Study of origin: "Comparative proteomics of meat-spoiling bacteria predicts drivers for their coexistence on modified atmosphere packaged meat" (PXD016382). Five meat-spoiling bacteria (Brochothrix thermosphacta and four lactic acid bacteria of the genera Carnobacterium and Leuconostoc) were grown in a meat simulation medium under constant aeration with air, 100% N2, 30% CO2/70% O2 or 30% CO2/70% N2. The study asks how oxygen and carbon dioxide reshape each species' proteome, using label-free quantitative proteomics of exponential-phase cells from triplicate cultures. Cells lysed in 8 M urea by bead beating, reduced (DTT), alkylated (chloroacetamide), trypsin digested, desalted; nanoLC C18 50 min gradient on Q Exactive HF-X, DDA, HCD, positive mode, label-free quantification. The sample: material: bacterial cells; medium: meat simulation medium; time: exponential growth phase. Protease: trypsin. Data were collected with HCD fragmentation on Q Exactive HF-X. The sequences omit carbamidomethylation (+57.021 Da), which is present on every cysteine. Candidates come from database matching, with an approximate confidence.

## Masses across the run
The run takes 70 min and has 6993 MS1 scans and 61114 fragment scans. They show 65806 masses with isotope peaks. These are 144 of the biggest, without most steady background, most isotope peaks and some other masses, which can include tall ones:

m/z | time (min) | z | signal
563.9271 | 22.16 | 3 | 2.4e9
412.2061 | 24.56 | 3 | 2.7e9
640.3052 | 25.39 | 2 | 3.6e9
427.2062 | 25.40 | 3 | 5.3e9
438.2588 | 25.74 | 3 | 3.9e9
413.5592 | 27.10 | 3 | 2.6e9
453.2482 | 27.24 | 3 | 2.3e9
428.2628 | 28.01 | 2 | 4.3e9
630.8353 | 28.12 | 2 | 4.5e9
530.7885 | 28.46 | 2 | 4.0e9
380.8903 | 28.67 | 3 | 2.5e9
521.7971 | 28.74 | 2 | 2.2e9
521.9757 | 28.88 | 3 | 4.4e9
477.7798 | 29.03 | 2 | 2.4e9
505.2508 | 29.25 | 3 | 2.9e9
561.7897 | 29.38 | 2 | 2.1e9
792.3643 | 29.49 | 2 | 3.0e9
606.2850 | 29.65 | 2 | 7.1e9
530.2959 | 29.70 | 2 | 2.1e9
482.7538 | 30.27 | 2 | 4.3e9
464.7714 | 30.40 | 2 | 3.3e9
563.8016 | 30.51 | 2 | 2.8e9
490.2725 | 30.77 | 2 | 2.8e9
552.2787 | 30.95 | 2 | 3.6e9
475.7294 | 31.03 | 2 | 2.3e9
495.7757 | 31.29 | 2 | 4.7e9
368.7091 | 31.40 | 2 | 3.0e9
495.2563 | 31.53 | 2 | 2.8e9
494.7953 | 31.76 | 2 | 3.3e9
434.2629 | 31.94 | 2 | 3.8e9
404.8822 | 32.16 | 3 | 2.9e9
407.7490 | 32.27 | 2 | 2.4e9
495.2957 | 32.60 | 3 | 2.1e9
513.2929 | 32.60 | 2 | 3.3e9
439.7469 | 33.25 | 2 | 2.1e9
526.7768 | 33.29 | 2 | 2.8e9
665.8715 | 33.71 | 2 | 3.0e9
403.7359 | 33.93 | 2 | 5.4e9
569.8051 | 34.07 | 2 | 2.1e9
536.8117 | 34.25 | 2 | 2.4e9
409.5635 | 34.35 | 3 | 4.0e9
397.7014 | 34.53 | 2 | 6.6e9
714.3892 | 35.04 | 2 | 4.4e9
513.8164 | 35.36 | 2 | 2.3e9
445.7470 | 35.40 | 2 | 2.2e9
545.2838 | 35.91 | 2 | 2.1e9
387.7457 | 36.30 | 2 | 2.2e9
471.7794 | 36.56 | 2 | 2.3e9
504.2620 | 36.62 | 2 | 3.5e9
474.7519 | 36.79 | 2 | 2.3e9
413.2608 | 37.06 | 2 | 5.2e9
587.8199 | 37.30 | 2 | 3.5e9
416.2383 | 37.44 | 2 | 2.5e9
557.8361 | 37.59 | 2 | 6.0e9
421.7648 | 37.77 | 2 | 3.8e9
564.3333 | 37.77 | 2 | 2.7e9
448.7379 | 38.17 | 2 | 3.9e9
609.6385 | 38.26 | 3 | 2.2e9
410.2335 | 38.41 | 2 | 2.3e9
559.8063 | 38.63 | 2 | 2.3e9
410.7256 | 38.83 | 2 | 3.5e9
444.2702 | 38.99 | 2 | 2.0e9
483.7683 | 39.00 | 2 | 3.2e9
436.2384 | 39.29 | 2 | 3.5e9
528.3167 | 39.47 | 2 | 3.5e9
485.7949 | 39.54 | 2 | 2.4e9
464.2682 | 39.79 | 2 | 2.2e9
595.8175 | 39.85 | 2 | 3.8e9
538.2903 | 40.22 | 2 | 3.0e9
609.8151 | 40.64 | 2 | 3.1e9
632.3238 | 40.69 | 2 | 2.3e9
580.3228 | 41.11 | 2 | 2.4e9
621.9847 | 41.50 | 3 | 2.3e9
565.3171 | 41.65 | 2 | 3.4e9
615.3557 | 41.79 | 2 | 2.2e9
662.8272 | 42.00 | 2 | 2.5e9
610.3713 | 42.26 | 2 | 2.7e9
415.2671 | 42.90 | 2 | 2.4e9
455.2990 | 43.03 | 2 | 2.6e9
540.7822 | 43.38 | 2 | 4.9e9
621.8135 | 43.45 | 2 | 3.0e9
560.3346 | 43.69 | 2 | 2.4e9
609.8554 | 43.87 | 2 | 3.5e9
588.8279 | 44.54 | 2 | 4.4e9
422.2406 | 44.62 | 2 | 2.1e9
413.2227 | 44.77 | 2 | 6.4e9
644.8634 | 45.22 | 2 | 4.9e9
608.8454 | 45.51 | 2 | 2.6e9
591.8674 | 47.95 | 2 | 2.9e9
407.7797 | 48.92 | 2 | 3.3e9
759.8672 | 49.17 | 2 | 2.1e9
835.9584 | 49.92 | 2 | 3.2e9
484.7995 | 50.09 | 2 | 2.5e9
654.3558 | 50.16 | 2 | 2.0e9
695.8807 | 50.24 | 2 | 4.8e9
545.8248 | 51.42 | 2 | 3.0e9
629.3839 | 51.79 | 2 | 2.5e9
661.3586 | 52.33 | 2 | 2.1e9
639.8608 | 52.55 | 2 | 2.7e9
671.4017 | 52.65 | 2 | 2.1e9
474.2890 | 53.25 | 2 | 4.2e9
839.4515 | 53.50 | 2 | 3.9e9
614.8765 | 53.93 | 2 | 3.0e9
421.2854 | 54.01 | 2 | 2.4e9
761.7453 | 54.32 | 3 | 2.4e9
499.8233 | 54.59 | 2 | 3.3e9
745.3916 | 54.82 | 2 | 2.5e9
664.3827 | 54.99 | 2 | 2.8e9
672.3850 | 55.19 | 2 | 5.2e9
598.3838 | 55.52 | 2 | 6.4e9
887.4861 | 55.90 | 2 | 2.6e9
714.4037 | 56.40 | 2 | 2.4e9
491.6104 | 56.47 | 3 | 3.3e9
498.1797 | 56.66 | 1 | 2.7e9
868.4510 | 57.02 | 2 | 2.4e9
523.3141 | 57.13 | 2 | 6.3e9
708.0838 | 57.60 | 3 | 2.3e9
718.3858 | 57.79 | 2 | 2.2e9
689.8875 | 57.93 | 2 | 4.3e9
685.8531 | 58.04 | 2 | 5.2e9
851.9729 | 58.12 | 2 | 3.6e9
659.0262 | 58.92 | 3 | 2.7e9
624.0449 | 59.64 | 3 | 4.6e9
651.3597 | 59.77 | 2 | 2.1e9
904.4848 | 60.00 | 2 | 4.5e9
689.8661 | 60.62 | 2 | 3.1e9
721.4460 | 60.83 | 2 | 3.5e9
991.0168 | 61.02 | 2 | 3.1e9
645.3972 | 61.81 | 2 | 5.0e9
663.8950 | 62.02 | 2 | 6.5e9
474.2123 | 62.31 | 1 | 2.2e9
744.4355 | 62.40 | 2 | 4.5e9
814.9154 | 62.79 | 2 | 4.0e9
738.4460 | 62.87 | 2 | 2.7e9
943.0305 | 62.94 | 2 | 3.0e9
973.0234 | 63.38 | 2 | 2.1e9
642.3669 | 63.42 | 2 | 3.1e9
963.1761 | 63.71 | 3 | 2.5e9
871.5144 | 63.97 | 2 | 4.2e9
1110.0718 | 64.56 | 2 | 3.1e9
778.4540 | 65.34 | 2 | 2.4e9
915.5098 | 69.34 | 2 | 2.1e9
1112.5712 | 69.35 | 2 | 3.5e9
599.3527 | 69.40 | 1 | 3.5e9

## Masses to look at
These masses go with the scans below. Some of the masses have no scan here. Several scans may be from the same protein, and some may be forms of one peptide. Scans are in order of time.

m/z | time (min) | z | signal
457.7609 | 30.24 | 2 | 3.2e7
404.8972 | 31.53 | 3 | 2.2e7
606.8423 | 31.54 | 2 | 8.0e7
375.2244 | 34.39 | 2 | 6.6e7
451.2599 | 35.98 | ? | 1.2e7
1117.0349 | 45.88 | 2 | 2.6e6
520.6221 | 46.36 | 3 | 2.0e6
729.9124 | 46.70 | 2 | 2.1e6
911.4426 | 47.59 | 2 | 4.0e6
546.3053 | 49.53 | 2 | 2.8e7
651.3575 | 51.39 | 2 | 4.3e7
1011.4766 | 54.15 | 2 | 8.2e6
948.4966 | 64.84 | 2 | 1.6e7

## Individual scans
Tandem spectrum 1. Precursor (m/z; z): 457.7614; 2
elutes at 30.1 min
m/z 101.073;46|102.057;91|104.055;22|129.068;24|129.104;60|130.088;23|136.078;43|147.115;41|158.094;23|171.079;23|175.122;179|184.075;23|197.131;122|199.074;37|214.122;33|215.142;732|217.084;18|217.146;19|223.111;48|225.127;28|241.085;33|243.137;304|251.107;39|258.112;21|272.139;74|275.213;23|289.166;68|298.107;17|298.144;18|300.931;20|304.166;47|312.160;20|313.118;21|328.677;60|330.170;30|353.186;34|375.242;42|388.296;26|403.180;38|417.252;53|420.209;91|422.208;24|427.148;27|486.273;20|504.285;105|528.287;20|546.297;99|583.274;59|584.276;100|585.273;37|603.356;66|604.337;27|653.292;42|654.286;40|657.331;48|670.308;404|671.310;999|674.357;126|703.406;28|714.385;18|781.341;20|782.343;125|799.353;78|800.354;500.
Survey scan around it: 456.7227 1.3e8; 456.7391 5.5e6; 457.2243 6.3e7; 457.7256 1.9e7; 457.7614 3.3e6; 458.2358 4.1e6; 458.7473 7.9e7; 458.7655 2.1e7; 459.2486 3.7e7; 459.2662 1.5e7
Likeliest peptide: unassigned

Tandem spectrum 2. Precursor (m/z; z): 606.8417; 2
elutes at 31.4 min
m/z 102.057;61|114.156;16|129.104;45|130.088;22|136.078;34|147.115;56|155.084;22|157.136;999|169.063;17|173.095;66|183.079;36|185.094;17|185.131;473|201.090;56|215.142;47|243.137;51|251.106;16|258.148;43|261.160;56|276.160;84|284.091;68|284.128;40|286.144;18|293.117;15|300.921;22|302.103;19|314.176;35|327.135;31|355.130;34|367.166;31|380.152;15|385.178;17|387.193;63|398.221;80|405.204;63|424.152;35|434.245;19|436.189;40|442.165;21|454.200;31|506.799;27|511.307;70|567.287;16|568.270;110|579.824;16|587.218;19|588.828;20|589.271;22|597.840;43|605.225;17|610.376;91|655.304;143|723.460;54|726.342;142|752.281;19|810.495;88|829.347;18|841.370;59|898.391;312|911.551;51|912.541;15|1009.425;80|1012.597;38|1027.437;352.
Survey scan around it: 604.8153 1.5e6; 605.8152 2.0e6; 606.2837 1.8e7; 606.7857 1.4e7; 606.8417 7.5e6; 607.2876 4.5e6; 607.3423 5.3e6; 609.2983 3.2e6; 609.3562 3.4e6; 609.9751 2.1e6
Likeliest peptide: EATTSIVLHNK (90%) or EATTSLVLHNK (10%)
Peak labels, taking the likeliest candidate:
102.057 a1
129.104 y1-18
130.088 y1-17
147.115 y1
173.095 a2
183.079 b2-18
201.090 b2
261.160 y2
284.128 b3-18
385.178 b4-18
398.221 y3
506.799 y9^2+
511.307 y4
597.840 precursor-18^2+
610.376 y5
723.460 y6
810.495 y7
911.551 y8
1012.597 y9
Apparently also in the isolation window: ALEGDASYEEK, 2+, precursor 606.28. Ions: b2 185.131, y2 276.160, b3 314.176, y3 405.204, y4 568.270, y5 655.304, y6 726.342, y7 841.370, y8 898.391, y9 1027.437

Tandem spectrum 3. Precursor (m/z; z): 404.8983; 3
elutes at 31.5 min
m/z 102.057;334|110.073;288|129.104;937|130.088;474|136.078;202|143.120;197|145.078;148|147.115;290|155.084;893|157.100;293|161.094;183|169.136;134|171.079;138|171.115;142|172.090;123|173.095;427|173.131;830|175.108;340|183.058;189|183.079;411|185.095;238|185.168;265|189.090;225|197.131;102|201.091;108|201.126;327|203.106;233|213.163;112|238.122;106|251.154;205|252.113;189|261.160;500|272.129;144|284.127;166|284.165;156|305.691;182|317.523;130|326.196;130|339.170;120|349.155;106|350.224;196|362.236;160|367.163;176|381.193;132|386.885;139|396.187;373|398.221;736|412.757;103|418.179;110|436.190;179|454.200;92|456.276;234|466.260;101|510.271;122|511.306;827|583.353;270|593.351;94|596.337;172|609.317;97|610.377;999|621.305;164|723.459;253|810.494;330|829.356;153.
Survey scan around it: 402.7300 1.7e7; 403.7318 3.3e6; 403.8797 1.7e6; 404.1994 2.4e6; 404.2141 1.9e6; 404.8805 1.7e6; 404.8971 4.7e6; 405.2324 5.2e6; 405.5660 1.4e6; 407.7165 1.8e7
Same neutral mass as scan 2, in a different charge state and at about the same time. Shared peaks include that scan's b2, y1, y2, y3, y4, y5, y6 and y7.
Likeliest peptide: EATTSIVLHNK (90%) or EATTSLVLHNK (10%)
Peak labels, taking the likeliest candidate:
102.057 a1
110.073 imm(H)
129.104 y1-18
130.088 y1-17
147.115 y1
161.094 int. TS-28
171.079 int. TS-18
173.095 a2
173.131 int. SI-28
175.108 int. TT-28
183.079 b2-18
185.095 int. TT-18
185.168 int. IV-28
189.090 int. TS
201.091 b2
201.126 int. SI
203.106 int. TT
213.163 int. IV
251.154 int. LH
252.113 int. HN
261.160 y2
284.127 b3-18
305.691 y5^2+
350.224 int. VLH
362.236 y6^2+
381.193 y3-17
398.221 y3
456.276 y8^2+
511.306 y4
593.351 y5-17
610.377 y5
723.459 y6
810.494 y7

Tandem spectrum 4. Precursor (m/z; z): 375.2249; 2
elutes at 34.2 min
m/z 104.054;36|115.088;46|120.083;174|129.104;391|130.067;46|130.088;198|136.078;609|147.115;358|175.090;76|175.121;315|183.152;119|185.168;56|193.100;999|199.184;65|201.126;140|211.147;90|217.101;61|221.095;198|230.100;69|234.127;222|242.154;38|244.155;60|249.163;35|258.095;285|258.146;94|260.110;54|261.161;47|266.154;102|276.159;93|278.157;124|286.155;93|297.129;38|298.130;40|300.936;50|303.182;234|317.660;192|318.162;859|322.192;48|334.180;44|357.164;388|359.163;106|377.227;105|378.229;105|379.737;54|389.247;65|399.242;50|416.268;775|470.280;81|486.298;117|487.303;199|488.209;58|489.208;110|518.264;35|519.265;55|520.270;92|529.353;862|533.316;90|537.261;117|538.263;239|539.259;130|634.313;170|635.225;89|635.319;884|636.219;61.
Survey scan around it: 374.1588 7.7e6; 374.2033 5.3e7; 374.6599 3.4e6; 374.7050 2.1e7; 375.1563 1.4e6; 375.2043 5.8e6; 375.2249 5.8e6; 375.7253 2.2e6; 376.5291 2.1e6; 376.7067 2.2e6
Likeliest peptide: no reliable match

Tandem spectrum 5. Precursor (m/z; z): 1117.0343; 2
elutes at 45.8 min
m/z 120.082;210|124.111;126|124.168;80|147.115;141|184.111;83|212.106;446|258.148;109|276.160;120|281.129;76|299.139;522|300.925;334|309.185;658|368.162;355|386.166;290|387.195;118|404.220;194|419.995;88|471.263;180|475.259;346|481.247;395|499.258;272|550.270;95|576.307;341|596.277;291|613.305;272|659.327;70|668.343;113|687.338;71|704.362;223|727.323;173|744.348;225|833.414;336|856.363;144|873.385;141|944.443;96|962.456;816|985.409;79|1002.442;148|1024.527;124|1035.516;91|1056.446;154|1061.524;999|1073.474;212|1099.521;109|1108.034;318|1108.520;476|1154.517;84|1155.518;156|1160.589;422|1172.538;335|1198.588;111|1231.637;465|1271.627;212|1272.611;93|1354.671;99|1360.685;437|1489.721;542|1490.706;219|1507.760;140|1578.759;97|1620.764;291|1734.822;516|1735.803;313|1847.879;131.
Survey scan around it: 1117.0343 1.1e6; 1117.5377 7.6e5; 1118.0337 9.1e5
Likeliest peptide: PNSSINMEEAVVEEQTAQEK (99%)
Peak labels:
147.115 y1
184.111 a2
212.106 b2
258.148 y2-18
276.160 y2
281.129 b3-18
299.139 b3
368.162 b4-18
386.166 b4
387.195 y3-17
404.220 y3
471.263 a5
475.259 y4
481.247 b5-18
499.258 b5
576.307 y5
596.277 b6-17
613.305 b6
687.338 y6-17
704.362 y6
727.323 b7-17
744.348 b7
833.414 y7
856.363 b8-17
873.385 b8
944.443 y8-18
962.456 y8
985.409 b9-17
1002.442 b9
1056.446 b10-17
1061.524 y9
1073.474 b10
1108.034 precursor-18^2+
1108.520 precursor-17^2+
1154.517 b11-18
1155.518 b11-17
1160.589 y10
1172.538 b11
1231.637 y11
1271.627 b12
1360.685 y12
1489.721 y13
1620.764 y14
1734.822 y15
1847.879 y16

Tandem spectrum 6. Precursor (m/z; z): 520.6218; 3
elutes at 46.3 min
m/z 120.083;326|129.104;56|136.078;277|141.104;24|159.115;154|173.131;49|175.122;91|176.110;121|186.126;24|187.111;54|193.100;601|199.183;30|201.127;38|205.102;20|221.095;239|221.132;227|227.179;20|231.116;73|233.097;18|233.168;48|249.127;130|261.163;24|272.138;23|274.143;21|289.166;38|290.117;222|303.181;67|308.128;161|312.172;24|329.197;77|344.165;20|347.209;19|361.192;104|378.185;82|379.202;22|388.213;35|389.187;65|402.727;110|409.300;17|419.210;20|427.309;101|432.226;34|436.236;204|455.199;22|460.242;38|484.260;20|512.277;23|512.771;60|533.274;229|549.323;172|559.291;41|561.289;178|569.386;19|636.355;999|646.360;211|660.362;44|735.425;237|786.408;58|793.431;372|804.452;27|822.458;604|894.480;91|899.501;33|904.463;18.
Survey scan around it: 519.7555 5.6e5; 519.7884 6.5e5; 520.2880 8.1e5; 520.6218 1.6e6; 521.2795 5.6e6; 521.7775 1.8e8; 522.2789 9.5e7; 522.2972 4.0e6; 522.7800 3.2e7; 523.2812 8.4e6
Likeliest peptide: EKGVTVGDLVTMPGR picked at isotope +1 (80%)
Peak labels:
175.122 y1
272.138 y5-18^2+
312.172 y3-17
329.197 y3
460.242 y4
561.289 y5
660.362 y6
786.408 b8
899.501 b9

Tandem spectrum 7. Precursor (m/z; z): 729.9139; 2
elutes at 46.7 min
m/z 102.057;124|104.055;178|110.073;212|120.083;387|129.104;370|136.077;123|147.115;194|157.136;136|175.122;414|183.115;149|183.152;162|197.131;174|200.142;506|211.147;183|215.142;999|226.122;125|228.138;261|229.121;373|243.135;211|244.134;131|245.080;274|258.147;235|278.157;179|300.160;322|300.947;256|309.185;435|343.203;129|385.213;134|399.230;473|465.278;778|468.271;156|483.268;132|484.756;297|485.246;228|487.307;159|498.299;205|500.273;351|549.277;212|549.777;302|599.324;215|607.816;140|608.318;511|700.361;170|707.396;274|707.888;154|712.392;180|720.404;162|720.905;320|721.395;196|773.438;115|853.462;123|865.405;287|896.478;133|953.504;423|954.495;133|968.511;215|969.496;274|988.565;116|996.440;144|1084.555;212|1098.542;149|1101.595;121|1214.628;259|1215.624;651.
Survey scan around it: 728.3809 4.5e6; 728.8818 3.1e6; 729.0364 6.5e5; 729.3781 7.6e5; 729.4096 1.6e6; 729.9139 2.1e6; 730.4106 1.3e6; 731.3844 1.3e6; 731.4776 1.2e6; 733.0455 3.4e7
Likeliest peptide: GVTVGDLVTMPGRR picked at isotope +1 (50%)
Peak labels:
104.055 imm(M)
129.104 a2
175.122 y1
258.147 b3
465.278 y8^2+
468.271 y4-17
700.361 y6-17
720.404 precursor-18^2+
720.905 precursor-18^2+ M+1
1084.555 y10-17
1101.595 y10

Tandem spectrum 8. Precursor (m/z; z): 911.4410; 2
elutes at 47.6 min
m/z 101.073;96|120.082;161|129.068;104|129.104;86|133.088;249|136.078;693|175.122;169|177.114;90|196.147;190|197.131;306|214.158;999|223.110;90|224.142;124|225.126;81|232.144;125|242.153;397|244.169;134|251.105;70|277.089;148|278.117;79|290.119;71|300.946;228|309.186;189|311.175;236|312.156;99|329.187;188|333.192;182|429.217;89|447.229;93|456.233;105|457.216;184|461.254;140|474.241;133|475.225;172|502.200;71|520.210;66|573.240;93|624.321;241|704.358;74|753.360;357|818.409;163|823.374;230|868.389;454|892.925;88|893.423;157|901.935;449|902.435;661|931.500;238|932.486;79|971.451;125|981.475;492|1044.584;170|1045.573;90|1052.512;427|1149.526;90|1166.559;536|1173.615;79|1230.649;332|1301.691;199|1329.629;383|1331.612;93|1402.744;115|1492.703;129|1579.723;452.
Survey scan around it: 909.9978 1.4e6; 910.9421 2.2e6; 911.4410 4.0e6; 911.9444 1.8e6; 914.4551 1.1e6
Likeliest peptide: QISYYNALDEYQTGR picked at isotope +1 (99%)
Peak labels:
101.073 a1
136.078 imm(Y)
175.122 y1
214.158 a2
223.110 int. SY-28
224.142 b2-18
225.126 b2-17
232.144 y2
242.153 b2
251.105 int. SY
278.117 int. YN
311.175 b3-18
312.156 b3-17
329.187 b3
333.192 y3
461.254 y4
474.241 b4-18
475.225 b4-17
624.321 y5
753.360 y6
823.374 b7-17
868.389 y7
901.935 precursor-18^2+
902.435 precursor-17^2+
981.475 y8
1052.512 y9
1149.526 y10-17
1166.559 y10
1329.629 y11
1492.703 y12
1579.723 y13

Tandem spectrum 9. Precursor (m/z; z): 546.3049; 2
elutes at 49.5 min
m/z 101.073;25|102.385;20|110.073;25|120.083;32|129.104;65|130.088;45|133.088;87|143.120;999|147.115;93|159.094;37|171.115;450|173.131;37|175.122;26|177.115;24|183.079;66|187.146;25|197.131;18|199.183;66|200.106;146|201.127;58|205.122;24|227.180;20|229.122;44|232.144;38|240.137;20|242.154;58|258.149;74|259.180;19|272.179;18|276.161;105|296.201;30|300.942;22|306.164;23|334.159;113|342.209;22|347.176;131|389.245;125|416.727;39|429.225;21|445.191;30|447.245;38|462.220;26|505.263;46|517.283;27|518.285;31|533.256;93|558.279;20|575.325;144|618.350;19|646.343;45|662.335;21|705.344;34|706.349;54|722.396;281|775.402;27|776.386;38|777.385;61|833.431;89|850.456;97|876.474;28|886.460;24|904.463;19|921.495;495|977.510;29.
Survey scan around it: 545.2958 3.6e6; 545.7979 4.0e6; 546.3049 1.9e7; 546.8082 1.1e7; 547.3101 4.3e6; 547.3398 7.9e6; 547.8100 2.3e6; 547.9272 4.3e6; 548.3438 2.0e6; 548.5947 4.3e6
Likeliest peptide: AVAQFWIEK (99%)
Peak labels:
101.073 imm(Q)
120.083 imm(F)
129.104 y1-18
130.088 y1-17
143.120 a2
147.115 y1
159.094 imm(W)
171.115 b2
200.106 int. AQ
242.154 b3
258.149 y2-18
276.161 y2
306.164 int. FW-28
334.159 int. FW
347.176 int. AQF
389.245 y3
416.727 y6-18^2+
447.245 int. FWI
462.220 int. QFW
517.283 b5
533.256 int. AQFW
575.325 y4
722.396 y5
833.431 y6-17
850.456 y6
904.463 y7-17
921.495 y7

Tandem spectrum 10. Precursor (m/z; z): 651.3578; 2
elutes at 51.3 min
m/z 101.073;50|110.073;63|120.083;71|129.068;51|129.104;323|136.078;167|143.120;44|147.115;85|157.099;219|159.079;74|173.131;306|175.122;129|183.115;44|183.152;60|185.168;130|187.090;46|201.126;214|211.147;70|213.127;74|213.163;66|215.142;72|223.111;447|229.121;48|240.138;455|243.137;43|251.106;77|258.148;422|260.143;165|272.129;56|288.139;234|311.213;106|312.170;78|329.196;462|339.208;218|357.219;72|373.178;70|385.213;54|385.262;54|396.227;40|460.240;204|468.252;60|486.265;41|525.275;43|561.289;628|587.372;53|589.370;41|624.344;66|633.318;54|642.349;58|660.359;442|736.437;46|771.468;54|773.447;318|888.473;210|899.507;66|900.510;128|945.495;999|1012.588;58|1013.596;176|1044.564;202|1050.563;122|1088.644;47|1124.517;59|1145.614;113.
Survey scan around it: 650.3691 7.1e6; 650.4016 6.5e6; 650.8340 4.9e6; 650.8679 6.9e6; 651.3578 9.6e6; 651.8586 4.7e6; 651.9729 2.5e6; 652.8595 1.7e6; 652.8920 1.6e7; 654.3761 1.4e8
Likeliest peptide: GVTVGDLVTMPGR (99%)
Peak labels:
129.104 a2
157.099 b2
173.131 int. VT-28
175.122 y1
183.115 int. VT-18
185.168 int. LV-28
201.126 int. VT
213.163 int. LV
229.121 int. DL
240.138 b3-18
258.148 b3
272.129 int. VGD
312.170 y3-17
329.196 y3
339.208 b4-18
357.219 b4
373.178 int. TVGD
385.213 int. VGDL
396.227 b5-18
460.240 y4
561.289 y5
624.344 b7-18
642.349 b7
660.359 y6
773.447 y7
888.473 y8
945.495 y9
1044.564 y10
1145.614 y11

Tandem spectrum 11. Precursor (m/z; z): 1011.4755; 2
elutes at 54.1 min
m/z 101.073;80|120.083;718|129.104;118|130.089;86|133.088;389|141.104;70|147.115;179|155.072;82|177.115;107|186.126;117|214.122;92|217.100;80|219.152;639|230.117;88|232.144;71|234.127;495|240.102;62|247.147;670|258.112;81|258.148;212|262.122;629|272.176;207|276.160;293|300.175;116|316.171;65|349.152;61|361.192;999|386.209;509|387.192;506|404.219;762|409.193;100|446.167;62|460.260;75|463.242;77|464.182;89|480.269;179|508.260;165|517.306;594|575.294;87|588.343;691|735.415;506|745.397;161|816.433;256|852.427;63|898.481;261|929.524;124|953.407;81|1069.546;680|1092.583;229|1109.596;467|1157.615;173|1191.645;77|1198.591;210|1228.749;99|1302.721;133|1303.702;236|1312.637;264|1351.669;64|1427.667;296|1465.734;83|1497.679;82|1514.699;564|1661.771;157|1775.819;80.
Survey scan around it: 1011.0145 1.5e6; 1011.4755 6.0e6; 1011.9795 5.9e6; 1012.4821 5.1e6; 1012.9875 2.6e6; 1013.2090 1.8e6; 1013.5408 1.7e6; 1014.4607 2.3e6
Likeliest peptide: VFNFSDNEGNYFAIQEK (90%)
Peak labels:
101.073 imm(Q)
120.083 imm(F)
129.104 y1-18
130.089 y1-17
147.115 y1
219.152 a2
230.117 int. QE-28
234.127 int. FN-28
240.102 int. QE-18
247.147 b2
258.112 int. QE
258.148 y2-18
262.122 int. FN
276.160 y2
361.192 b3
386.209 y3-18
387.192 y3-17
404.219 y3
409.193 int. FNF
460.260 int. FAIQ
464.182 int. NFSD
480.269 a4
508.260 b4
517.306 y4
588.343 y5
735.415 y6
898.481 y7
953.407 b8
1069.546 y9
1198.591 y10
1312.637 y11
1427.667 y12
1497.679 y13-17
1514.699 y13
1661.771 y14
1775.819 y15

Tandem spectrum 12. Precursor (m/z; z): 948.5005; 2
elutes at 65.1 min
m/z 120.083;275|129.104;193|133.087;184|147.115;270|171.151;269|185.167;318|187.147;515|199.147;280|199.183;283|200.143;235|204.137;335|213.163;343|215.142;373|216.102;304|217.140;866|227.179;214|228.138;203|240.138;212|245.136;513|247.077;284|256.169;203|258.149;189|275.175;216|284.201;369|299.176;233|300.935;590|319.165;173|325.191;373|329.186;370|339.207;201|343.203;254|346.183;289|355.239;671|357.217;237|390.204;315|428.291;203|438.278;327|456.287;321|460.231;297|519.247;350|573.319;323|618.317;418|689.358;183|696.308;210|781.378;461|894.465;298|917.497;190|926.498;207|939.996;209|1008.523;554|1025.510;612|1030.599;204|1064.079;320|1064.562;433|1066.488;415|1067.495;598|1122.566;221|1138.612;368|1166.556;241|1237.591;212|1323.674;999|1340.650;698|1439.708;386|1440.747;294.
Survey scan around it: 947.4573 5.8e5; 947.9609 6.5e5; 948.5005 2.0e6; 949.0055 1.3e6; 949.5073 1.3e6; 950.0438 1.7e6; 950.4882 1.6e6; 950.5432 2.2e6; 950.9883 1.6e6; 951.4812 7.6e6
Likeliest peptide: MITNLGQIMLYVEDQK (90%) or MITNIGQIMLYVEDQK (10%)
Peak labels, taking the likeliest candidate:
129.104 y1-18
147.115 y1
217.140 a2
245.136 b2
258.149 y2-17
275.175 y2
299.176 int. LGQ
329.186 int. ITN
346.183 b3
390.204 y3
460.231 b4
519.247 y4
573.319 b5
618.317 y5
781.378 y6
894.465 y7
939.996 precursor-17^2+
1025.510 y8
1323.674 y11

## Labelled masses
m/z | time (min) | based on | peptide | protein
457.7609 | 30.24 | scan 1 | unlabelled | -
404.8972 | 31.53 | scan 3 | EATTSIVLHNK | VOC family protein (A0A5F0MG81)
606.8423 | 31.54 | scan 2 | EATTSIVLHNK | VOC family protein (A0A5F0MG81)
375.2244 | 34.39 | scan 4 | unlabelled | -
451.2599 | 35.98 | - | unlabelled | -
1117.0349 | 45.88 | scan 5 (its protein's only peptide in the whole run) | PNSSINMEEAVVEEQTAQEK | Polysaccharide biosynthesis protein (A0AAW8RBG2) (rests on one peptide)
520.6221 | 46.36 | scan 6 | EKGVTVGDLVTMPGR picked at isotope +1 (uncertain) | VOC family protein (A0A5F0MG81), if the peptide is right
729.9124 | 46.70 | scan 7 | GVTVGDLVTMPGRR picked at isotope +1 (only a guess) | VOC family protein (A0A5F0MG81), if the peptide is right
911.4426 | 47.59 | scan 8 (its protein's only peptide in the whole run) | QISYYNALDEYQTGR picked at isotope +1 | Polysaccharide biosynthesis protein (A0AAW8RBG2) (rests on one peptide)
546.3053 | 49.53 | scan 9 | AVAQFWIEK | VOC family protein (A0A5F0MG81)
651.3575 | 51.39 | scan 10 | GVTVGDLVTMPGR | VOC family protein (A0A5F0MG81)
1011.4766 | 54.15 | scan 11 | VFNFSDNEGNYFAIQEK | VOC family protein (A0A5F0MG81)
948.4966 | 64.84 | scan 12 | MITNLGQIMLYVEDQK | VOC family protein (A0A5F0MG81)

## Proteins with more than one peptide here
- Scans 2, 3, 9, 10, 11 and 12: 5 peptides of VOC family protein (CKN69_04800, A0A5F0MG81). These scans cover residues 1-25, 50-60, 95-107 and 109-125 of its 125 residues. Scans 6 and 7 may belong here too.
- Scans 5 and 8: 2 peptides of Polysaccharide biosynthesis protein (MX635_11945, A0AAW8RBG2). These scans cover residues 2-21 and 87-101 of its 549 residues.